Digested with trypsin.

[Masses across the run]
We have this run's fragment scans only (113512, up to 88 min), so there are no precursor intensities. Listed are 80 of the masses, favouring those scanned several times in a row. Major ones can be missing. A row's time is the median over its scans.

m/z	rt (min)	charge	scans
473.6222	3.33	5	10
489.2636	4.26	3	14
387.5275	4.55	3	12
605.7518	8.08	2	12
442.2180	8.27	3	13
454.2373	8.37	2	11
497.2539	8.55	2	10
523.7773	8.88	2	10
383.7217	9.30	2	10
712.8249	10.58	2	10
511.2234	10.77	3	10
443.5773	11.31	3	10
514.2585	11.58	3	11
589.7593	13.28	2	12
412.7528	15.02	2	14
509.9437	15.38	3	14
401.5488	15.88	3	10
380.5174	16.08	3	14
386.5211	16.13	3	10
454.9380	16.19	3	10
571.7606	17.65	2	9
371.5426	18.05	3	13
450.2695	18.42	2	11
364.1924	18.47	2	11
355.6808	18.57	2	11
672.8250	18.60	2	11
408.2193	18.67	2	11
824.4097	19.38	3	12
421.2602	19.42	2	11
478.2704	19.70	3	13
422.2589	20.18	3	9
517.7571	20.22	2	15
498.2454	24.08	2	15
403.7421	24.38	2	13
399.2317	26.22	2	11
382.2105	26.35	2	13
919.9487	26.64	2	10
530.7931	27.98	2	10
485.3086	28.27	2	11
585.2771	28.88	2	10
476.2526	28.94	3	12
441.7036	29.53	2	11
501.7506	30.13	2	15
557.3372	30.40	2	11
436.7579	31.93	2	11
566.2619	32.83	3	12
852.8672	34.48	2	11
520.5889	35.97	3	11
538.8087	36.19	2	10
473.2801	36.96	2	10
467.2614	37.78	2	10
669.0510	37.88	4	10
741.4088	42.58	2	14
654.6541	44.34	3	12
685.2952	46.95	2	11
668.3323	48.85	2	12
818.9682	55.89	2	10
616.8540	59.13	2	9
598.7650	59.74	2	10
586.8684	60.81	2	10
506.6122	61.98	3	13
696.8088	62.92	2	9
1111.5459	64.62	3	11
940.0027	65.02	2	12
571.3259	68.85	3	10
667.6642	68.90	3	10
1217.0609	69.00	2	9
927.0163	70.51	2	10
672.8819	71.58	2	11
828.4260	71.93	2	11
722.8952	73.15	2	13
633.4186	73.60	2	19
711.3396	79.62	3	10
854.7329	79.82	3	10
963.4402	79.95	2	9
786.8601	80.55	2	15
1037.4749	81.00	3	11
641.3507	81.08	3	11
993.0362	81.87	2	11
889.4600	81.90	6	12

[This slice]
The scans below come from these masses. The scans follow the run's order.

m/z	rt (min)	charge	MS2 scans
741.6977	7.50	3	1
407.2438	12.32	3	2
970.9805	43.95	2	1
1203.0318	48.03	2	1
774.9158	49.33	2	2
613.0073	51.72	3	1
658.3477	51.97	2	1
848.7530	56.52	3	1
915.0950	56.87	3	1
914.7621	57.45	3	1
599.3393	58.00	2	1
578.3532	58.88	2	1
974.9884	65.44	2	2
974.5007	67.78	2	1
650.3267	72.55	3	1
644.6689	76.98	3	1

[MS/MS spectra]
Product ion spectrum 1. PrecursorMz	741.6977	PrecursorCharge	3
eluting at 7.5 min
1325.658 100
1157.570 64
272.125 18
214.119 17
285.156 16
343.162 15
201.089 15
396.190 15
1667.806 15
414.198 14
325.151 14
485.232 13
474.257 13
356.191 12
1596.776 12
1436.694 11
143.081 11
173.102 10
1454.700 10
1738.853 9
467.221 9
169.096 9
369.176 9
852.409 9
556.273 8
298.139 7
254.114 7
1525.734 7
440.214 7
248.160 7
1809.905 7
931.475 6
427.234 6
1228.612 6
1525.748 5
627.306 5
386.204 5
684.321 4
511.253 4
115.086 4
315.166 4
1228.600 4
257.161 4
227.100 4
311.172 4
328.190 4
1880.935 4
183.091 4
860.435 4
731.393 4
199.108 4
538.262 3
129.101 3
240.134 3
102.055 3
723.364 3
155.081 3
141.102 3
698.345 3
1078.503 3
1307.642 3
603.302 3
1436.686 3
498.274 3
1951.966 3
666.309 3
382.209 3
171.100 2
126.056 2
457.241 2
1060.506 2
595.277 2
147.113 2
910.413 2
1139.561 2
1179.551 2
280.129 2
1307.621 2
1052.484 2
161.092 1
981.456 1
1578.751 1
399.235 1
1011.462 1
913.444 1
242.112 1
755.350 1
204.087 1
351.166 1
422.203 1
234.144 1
Peptide call: unassigned

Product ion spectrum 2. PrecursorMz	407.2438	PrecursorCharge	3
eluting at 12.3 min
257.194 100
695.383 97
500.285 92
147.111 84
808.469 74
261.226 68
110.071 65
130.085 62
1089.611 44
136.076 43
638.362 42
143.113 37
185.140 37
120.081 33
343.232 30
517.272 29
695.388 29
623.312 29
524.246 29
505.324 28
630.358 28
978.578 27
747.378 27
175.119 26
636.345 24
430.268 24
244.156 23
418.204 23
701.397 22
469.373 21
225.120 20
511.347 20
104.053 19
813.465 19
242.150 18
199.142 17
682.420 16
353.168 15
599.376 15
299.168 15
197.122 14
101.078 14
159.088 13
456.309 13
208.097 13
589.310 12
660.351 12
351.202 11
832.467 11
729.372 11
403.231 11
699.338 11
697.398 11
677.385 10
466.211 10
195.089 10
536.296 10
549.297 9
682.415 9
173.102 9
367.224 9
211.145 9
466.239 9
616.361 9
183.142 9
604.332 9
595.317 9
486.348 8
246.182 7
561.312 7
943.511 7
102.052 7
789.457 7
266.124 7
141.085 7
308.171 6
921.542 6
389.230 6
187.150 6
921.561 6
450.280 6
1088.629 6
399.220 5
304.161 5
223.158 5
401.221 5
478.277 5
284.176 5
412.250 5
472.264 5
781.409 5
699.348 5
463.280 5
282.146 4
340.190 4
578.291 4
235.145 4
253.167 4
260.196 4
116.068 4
Peptide call: LQGLIGHASPVK (confident, 99%)
Identified fragments:
147.111 → y1
246.182 → y2
343.232 → y3
430.268 → y4
638.362 → y6
695.383 → y7
808.469 → y8
921.561 → y9
978.578 → y10
242.150 → b2
299.168 → b3
412.250 → b4
130.085 → y1-NH3
677.385 → y7-H2O
1088.629 → y11-H2O
1089.611 → y11-NH3
225.120 → b2-NH3
282.146 → b3-NH3
701.397 → b7-H2O
351.202 → b7-H2O++
266.124 → internal-GHA
308.171 → internal-IGH
110.071 → immonium H

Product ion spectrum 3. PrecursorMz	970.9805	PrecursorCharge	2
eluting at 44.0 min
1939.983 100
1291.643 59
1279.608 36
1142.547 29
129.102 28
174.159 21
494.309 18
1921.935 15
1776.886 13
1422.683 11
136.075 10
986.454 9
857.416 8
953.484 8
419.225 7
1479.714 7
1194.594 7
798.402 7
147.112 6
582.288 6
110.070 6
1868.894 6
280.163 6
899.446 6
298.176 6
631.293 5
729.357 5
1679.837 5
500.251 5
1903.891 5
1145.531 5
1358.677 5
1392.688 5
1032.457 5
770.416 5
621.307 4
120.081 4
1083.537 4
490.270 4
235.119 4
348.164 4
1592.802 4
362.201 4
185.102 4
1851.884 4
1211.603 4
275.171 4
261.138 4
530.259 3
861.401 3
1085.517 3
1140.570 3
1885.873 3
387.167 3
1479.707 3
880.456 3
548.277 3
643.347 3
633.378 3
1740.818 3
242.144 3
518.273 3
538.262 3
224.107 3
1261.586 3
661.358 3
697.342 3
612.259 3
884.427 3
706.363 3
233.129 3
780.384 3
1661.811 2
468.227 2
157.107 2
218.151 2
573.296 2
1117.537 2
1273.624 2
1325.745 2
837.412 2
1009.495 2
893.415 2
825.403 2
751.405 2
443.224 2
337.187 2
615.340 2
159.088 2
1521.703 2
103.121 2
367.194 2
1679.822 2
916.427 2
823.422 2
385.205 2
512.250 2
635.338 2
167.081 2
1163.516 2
Peptide call: YPSLSIHGVEGAFYGSGAK picked at isotope +1 (confident, 99%)
Identified fragments:
147.112 → y1
218.151 → y2
275.171 → y3
362.201 → y4
419.225 → y5
582.288 → y6
729.357 → y7
857.416 → y9
986.454 → y10
1085.517 → y11
1142.547 → y12
1279.608 → y13
1392.688 → y14
1479.714 → y15
1592.802 → y16
1679.837 → y17
1776.886 → y18
548.277 → b5
661.358 → b6
798.402 → b7
1083.537 → b10
1140.570 → b11
1211.603 → b12
1358.677 → b13
129.102 → y1-H2O
1261.586 → y13-H2O
631.293 → y13-H2O++
1661.811 → y17-H2O
443.224 → b4-H2O
530.259 → b5-H2O
643.347 → b6-H2O
837.412 → b8-H2O
233.129 → a2
770.416 → a7
280.163 → internal-PSL-H2O
298.176 → internal-PSL
385.205 → internal-PSLS
110.070 → immonium H
120.081 → immonium F
136.075 → immonium Y

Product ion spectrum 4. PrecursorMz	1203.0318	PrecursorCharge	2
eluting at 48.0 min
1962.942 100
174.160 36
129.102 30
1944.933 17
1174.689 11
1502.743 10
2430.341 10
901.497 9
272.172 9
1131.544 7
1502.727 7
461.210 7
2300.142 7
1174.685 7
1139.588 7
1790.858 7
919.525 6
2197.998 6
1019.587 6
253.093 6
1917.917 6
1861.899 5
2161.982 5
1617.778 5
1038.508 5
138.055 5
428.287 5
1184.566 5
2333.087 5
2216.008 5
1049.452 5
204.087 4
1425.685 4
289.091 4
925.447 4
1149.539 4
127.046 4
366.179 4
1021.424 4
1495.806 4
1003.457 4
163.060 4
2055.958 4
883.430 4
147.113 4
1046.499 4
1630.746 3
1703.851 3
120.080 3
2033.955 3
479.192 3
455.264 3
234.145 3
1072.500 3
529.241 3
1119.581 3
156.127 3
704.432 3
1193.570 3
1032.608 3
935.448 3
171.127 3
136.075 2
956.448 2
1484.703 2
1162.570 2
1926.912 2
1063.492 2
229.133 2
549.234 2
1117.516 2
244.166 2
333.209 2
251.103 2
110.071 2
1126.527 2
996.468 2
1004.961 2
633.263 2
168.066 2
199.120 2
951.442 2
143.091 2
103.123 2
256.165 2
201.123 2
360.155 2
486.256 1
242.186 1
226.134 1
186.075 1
Peptide call: no peptide assigned

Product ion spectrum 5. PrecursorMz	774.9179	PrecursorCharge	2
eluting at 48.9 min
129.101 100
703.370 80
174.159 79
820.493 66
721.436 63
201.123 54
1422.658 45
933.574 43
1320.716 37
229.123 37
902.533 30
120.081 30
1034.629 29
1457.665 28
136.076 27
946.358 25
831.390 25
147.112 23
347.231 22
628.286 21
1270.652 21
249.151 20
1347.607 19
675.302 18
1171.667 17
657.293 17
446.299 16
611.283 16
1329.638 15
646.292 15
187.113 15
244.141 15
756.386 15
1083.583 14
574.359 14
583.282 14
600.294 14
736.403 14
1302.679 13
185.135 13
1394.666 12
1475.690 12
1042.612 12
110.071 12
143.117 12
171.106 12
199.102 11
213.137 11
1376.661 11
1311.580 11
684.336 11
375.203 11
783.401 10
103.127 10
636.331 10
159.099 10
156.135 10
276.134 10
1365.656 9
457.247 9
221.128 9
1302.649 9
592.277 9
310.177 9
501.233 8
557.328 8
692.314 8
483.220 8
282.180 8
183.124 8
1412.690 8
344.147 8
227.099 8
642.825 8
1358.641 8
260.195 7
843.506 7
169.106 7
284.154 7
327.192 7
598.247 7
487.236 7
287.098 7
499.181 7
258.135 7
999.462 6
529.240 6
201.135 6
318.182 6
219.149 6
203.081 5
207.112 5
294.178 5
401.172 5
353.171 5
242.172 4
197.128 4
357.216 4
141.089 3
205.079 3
Peptide call: VEDGNTLVFQVSLK (confident, 99%)
Identified fragments:
147.112 → y1
260.195 → y2
347.231 → y3
446.299 → y4
574.359 → y5
721.436 → y6
820.493 → y7
933.574 → y8
1034.629 → y9
1320.716 → y12
229.123 → b2
344.147 → b3
401.172 → b4
557.328 → y5-NH3
1302.679 → y12-H2O
598.247 → b6-H2O
201.123 → a2
287.098 → internal-DGN
375.203 → internal-VFQ
120.081 → immonium F

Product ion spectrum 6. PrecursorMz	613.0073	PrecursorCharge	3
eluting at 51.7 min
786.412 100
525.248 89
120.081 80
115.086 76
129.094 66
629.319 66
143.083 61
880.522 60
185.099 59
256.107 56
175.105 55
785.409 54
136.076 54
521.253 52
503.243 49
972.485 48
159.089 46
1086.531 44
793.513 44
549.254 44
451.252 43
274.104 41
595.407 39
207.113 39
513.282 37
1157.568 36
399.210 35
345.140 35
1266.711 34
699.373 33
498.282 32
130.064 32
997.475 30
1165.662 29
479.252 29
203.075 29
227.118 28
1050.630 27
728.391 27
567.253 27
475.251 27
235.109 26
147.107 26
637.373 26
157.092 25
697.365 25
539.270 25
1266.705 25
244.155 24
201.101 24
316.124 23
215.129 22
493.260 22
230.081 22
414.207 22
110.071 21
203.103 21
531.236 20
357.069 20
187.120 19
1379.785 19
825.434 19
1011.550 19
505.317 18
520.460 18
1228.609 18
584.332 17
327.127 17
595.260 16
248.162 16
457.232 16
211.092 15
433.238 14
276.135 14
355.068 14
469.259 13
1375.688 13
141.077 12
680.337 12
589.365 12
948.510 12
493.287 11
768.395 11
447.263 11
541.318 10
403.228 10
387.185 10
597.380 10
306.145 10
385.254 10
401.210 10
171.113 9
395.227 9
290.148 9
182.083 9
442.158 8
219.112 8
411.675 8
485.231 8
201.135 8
Peptide call: N[Deamidated]SAAIITDGLSPVHIVTK (leaning, 80%)
Identified fragments:
248.162 → y2
597.380 → y5
880.522 → y8
1050.630 → y10
1165.662 → y11
1266.705 → y12
1379.785 → y13
274.104 → b3
345.140 → b4
327.127 → b4-H2O
680.337 → b14-H2O++
786.412 → b16-H2O++
110.071 → immonium H

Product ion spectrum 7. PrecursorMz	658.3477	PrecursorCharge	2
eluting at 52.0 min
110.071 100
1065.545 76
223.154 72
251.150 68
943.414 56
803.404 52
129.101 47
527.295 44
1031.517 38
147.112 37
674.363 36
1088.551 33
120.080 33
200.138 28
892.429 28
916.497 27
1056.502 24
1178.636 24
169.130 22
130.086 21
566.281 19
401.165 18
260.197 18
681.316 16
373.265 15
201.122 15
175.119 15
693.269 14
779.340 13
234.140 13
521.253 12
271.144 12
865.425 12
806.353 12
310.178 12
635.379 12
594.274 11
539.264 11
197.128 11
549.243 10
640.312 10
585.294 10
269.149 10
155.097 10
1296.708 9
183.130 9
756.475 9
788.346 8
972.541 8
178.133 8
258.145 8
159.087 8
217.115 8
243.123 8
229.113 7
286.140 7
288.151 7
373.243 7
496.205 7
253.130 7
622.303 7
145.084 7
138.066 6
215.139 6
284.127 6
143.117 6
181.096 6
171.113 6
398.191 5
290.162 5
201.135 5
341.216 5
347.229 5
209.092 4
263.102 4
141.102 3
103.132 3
Peptide call: HLSIDDFDLLK (confident, 99%)
Identified fragments:
147.112 → y1
260.197 → y2
635.379 → y5
865.425 → y7
1065.545 → y9
1178.636 → y10
251.150 → b2
681.316 → b6
943.414 → b8
1056.502 → b9
585.294 → b10++
129.101 → y1-H2O
130.086 → y1-NH3
223.154 → a2
201.122 → internal-LS
263.102 → internal-DF
110.071 → immonium H
120.080 → immonium F

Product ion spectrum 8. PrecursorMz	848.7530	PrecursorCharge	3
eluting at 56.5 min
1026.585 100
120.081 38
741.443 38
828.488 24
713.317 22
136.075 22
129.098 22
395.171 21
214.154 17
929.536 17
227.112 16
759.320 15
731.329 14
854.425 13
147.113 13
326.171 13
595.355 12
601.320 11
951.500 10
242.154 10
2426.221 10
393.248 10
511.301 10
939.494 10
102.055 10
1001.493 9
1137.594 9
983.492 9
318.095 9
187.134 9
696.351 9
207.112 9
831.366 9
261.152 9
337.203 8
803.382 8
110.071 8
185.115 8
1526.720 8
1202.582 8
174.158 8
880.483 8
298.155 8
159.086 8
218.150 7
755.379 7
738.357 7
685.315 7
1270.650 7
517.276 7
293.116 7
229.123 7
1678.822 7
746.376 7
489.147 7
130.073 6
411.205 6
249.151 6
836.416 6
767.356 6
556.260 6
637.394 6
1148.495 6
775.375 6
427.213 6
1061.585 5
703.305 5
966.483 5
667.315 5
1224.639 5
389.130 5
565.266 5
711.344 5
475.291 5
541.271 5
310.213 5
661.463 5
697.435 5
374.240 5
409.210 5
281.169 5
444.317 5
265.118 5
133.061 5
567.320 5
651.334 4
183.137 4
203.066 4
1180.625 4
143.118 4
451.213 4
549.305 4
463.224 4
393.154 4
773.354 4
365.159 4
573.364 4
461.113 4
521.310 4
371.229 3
Peptide call: QLPEVTEGFASDDEPTSPAELLAK (confident, 99%)
Identified fragments:
147.113 → y1
218.150 → y2
444.317 → y4
573.364 → y5
741.443 → y7
371.229 → y7++
828.488 → y8
929.536 → y9
1026.585 → y10
1270.650 → y12
242.154 → b2
567.320 → b5
854.425 → b8
1001.493 → b9
1137.594 → y11-H2O
1526.720 → y15-NH3
451.213 → b4-NH3
549.305 → b5-H2O
651.334 → b6-NH3
836.416 → b8-H2O
983.492 → b9-H2O
214.154 → a2
318.095 → internal-SDD
326.171 → internal-PEV
389.130 → internal-ASDD
556.260 → internal-PEVTE
102.055 → immonium E
120.081 → immonium F

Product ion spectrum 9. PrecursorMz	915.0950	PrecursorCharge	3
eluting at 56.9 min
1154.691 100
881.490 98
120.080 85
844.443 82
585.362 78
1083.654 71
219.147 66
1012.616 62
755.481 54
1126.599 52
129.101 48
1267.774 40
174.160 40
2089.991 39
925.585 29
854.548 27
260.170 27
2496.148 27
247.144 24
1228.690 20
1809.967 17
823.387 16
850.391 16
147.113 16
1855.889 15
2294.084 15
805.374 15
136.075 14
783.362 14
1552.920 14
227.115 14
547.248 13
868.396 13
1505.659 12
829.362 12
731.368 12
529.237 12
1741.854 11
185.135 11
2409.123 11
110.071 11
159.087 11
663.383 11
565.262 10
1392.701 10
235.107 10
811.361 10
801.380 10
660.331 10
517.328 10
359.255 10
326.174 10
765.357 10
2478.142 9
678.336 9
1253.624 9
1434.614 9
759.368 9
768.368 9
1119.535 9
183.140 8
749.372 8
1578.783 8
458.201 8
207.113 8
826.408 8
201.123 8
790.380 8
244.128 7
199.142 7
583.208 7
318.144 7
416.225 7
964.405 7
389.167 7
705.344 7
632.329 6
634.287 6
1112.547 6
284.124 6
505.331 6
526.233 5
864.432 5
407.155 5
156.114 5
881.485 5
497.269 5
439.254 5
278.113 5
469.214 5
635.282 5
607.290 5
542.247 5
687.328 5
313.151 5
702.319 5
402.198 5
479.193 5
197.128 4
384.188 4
Peptide call: VFSN[Deamidated]GFAYNYWEHPELSDPEVLK picked at isotope +1 (fairly confident, 85%)
Identified fragments:
147.113 → y1
585.362 → y5
1126.599 → y10
632.329 → y11++
1392.701 → y12
1578.783 → y13
1741.854 → y14
1855.889 → y15
2089.991 → y17
2294.084 → y19
2409.123 → y20
2496.148 → y21
247.144 → b2
129.101 → y1-H2O
2478.142 → y21-H2O
635.282 → b6-H2O
219.147 → a2
326.174 → internal-PEV
407.155 → internal-FSN[Deamidated]G
439.254 → internal-PEVL
479.193 → internal-YWE
542.247 → internal-PELSD
110.071 → immonium H
120.080 → immonium F
136.075 → immonium Y

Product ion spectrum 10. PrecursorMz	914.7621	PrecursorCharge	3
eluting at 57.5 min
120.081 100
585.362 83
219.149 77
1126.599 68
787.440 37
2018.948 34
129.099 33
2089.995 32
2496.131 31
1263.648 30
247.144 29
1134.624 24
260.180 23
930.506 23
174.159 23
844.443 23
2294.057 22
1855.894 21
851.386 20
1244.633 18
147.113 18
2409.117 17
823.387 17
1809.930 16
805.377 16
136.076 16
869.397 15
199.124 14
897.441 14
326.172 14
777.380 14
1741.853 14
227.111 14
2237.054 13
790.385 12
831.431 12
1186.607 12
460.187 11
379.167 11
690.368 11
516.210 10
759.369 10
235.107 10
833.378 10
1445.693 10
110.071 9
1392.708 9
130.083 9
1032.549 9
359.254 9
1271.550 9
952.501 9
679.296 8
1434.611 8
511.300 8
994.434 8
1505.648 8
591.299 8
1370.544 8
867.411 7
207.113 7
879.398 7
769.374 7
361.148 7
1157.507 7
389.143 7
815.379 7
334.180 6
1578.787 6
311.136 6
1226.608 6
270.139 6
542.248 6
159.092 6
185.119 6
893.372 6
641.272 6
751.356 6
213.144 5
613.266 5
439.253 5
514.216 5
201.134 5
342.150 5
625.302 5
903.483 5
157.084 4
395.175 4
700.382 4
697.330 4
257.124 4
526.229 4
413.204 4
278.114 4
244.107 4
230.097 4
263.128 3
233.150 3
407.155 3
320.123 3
Peptide call: VFSN[Deamidated]GFAYNYWEHPELSDPEVLK (fairly confident, 90%)
Identified fragments:
147.113 → y1
585.362 → y5
700.382 → y6
1126.599 → y10
1263.648 → y11
1392.708 → y12
1578.787 → y13
1741.853 → y14
1855.894 → y15
2018.948 → y16
2089.995 → y17
2237.054 → y18
2294.057 → y19
2409.117 → y20
2496.131 → y21
247.144 → b2
334.180 → b3
869.397 → b8-H2O
219.149 → a2
207.113 → internal-FS-CO
235.107 → internal-FS
278.114 → internal-YN
320.123 → internal-N[Deamidated]GF
326.172 → internal-PEV
407.155 → internal-FSN[Deamidated]G
413.204 → internal-LSDP
439.253 → internal-PEVL
542.248 → internal-PELSD
110.071 → immonium H
120.081 → immonium F
136.076 → immonium Y
159.092 → immonium W

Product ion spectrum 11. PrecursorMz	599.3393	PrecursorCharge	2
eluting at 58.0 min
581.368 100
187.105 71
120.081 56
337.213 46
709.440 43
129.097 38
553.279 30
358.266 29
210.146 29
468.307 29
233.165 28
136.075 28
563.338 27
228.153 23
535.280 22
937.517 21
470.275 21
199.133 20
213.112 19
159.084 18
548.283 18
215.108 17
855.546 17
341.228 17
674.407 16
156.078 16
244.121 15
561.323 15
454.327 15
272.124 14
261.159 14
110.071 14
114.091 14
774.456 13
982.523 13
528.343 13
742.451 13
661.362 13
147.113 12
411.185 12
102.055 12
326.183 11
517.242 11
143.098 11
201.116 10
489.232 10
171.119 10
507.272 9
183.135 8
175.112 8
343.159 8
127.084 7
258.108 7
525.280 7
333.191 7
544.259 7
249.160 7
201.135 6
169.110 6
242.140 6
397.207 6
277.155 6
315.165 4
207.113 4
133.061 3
Peptide call: FLYLISQWK (fairly confident, 90%)
Identified fragments:
147.113 → y1
333.191 → y2
548.283 → y4
661.362 → y5
774.456 → y6
937.517 → y7
261.159 → b2
233.165 → a2
120.081 → immonium F
136.075 → immonium Y

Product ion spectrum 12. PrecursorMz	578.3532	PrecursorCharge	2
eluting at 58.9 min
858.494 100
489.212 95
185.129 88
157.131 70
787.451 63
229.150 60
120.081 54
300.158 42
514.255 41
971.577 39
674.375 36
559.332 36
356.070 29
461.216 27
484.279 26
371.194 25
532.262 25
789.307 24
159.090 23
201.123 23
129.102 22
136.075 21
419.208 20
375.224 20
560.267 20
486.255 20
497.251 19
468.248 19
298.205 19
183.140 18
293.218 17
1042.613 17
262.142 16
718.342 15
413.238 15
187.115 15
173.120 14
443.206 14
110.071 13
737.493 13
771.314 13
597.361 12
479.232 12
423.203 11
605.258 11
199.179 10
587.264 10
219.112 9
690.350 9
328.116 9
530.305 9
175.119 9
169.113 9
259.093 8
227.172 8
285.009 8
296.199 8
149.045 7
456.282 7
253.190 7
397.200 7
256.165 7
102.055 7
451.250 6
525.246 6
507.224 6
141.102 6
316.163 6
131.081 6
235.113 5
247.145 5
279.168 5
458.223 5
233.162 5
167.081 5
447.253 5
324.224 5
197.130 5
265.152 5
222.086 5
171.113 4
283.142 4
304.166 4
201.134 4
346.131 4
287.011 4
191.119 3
Peptide call: LAIALDALIDK (confident, 99%)
Identified fragments:
262.142 → y2
375.224 → y3
674.375 → y6
787.451 → y7
858.494 → y8
971.577 → y9
1042.613 → y10
185.129 → b2
597.361 → b6
129.102 → y1-H2O
157.131 → a2
256.165 → internal-AIA
300.158 → internal-ALD
371.194 → internal-ALDA
413.238 → internal-IALD

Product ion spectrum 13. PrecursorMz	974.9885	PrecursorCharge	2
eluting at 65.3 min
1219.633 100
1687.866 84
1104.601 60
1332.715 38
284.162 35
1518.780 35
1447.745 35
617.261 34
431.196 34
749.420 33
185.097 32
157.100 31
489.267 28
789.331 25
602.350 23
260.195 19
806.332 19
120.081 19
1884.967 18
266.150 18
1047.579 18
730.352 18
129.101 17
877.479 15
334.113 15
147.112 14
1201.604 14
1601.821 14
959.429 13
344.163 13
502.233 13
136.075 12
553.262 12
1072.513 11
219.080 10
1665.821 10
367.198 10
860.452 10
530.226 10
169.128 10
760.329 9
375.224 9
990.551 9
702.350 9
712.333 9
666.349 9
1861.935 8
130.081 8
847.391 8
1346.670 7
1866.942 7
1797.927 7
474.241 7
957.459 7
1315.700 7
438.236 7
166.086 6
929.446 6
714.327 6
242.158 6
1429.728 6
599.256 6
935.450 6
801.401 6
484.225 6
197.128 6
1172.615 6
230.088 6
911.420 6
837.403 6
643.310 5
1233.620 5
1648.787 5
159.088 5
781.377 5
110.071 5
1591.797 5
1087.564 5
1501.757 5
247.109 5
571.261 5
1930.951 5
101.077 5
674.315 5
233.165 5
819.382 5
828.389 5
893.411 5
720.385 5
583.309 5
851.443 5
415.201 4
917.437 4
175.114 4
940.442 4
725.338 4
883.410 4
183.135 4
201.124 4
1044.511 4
Peptide call: SPVM[Oxidation]ADLN[Deamidated]GGLQFLNDLK (confident, 99%)
Identified fragments:
147.112 → y1
260.195 → y2
375.224 → y3
489.267 → y4
602.350 → y5
749.420 → y6
877.479 → y7
1047.579 → y9
1104.601 → y10
1219.633 → y11
1332.715 → y12
1447.745 → y13
1518.780 → y14
1665.821 → y15
1861.935 → y17
284.162 → b3
431.196 → b4
502.233 → b5
617.261 → b6
129.101 → y1-H2O
860.452 → y7-NH3
1315.700 → y12-NH3
1429.728 → y13-H2O
1501.757 → y14-NH3
1601.821 → y15-CH4SO
1648.787 → y15-NH3
1797.927 → y17-CH4SO
266.150 → b3-H2O
367.198 → b4-CH4SO
438.236 → b5-CH4SO
484.225 → b5-H2O
553.262 → b6-CH4SO
666.349 → b7-CH4SO
712.333 → b7-H2O
781.377 → b8-CH4SO
157.100 → a2
474.241 → a5
197.128 → internal-PV
219.080 → internal-M[Oxidation]A
247.109 → internal-VM[Oxidation]
344.163 → internal-PVM[Oxidation]
415.201 → internal-PVM[Oxidation]A
530.226 → internal-PVM[Oxidation]AD
643.310 → internal-PVM[Oxidation]ADL
120.081 → immonium F

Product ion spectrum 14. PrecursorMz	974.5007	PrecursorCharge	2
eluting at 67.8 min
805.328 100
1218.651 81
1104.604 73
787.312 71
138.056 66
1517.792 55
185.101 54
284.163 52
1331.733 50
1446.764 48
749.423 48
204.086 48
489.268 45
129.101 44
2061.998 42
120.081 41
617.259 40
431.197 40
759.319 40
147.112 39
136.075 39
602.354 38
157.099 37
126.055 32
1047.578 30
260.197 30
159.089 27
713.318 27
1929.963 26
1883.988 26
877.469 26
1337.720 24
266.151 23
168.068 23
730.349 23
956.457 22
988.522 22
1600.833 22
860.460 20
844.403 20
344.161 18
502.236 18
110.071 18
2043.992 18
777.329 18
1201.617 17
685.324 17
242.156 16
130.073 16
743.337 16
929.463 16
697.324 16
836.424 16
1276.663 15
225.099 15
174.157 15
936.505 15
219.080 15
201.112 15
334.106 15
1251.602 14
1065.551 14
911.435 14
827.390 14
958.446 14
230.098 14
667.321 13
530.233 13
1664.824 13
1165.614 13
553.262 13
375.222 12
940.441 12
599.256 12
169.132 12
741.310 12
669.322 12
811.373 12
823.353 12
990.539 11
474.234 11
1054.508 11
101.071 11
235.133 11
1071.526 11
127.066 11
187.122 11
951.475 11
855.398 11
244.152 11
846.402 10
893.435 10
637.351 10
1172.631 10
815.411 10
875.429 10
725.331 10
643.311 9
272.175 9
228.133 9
Against scan 13, the neutral mass is about 0.98 Da lighter. Shared peaks include that scan's y2, y3, y4, y5, y6, y7, y9 and y10. Shifted by that mass: scan 13's y11 to 1218.651, y12 to 1331.733, y13 to 1446.764, y14 to 1517.792, y15 to 1664.824.
Peptide call: SPVM[Oxidation]ADLNGGLQFLNDLK (confident, 99%)
Identified fragments:
147.112 → y1
260.197 → y2
375.222 → y3
489.268 → y4
602.354 → y5
749.423 → y6
877.469 → y7
1047.578 → y9
1104.604 → y10
1218.651 → y11
1331.733 → y12
1446.764 → y13
1517.792 → y14
1664.824 → y15
284.163 → b3
431.197 → b4
502.236 → b5
617.259 → b6
730.349 → b7
844.403 → b8
958.446 → b10
1071.526 → b11
129.101 → y1-H2O
860.460 → y7-NH3
1201.617 → y11-NH3
1600.833 → y15-CH4SO
266.151 → b3-H2O
553.262 → b6-CH4SO
599.256 → b6-H2O
1054.508 → b11-NH3
157.099 → a2
219.080 → internal-M[Oxidation]A
228.133 → internal-LN
334.106 → internal-M[Oxidation]AD
530.233 → internal-PVM[Oxidation]AD
643.311 → internal-PVM[Oxidation]ADL
101.071 → immonium Q
120.081 → immonium F

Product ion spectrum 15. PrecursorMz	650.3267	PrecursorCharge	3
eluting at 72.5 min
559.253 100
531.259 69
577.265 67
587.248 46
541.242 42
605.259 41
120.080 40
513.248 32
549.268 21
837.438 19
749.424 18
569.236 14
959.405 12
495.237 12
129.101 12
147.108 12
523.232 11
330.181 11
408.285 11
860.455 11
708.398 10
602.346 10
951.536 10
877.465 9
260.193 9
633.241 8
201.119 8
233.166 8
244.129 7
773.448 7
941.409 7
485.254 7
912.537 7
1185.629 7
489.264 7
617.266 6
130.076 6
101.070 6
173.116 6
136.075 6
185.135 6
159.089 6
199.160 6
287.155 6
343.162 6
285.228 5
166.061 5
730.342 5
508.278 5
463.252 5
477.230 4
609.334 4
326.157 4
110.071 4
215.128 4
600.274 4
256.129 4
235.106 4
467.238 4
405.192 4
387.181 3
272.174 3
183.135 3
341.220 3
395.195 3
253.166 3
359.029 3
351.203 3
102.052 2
Same neutral mass as scan 13, at another charge, but 7 min later. Recurring here: that scan's b6, y2, y4, y5, y6 and y7.
Peptide call: SPVM[Oxidation]ADLN[Deamidated]GGLQFLNDLK (leaning, 70%)
Identified fragments:
260.193 → y2
489.264 → y4
602.346 → y5
749.424 → y6
877.465 → y7
617.266 → b6
730.342 → b7
959.405 → b10
129.101 → y1-H2O
860.455 → y7-NH3
941.409 → b10-H2O
101.070 → immonium Q
120.080 → immonium F

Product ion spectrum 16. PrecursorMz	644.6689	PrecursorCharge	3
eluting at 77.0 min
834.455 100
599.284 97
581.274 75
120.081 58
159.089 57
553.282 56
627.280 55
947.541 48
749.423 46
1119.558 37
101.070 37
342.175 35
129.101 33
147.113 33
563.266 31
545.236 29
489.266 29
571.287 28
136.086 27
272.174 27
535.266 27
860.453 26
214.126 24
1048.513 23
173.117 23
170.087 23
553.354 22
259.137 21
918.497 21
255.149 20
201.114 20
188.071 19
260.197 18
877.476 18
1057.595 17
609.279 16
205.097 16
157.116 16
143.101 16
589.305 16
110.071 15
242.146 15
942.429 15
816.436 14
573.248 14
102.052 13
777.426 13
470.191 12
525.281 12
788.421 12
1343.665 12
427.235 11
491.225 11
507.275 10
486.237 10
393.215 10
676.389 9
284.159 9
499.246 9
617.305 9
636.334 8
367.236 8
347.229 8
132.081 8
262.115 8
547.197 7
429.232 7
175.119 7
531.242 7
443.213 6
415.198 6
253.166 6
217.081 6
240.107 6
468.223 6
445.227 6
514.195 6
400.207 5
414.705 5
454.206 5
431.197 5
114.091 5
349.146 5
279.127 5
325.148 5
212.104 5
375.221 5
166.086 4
Against scan 14, the neutral mass is about 16.00 Da lighter. Shared peaks include scan 14's b3, y1, y2, y3, y4, y6 and y7. Shifted by that mass: scan 14's b4 to 415.198, b5 to 486.237, b10 to 942.429.
Peptide call: SPVMADLNGGLQFLNDLK (confident, 99%)
Identified fragments:
147.113 → y1
260.197 → y2
375.221 → y3
489.266 → y4
749.423 → y6
877.476 → y7
284.159 → b3
415.198 → b4
486.237 → b5
942.429 → b10
129.101 → y1-H2O
860.453 → y7-NH3
468.223 → b5-H2O
101.070 → immonium Q
120.081 → immonium F

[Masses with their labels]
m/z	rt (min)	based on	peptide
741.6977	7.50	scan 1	no label
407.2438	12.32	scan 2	LQGLIGHASPVK
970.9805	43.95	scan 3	YPSLSIHGVEGAFYGSGAK picked at isotope +1
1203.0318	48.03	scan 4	no label
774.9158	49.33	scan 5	VEDGNTLVFQVSLK
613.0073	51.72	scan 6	N[Deamidated]SAAIITDGLSPVHIVTK (uncertain)
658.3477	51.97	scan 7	HLSIDDFDLLK
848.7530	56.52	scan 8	QLPEVTEGFASDDEPTSPAELLAK
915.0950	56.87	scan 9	VFSN[Deamidated]GFAYNYWEHPELSDPEVLK picked at isotope +1
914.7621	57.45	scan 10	VFSN[Deamidated]GFAYNYWEHPELSDPEVLK
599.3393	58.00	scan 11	FLYLISQWK
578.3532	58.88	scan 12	LAIALDALIDK
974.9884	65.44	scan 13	SPVM[Oxidation]ADLN[Deamidated]GGLQFLNDLK
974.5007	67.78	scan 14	SPVM[Oxidation]ADLNGGLQFLNDLK
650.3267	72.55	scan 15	SPVM[Oxidation]ADLN[Deamidated]GGLQFLNDLK (uncertain)
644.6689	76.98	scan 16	SPVMADLNGGLQFLNDLK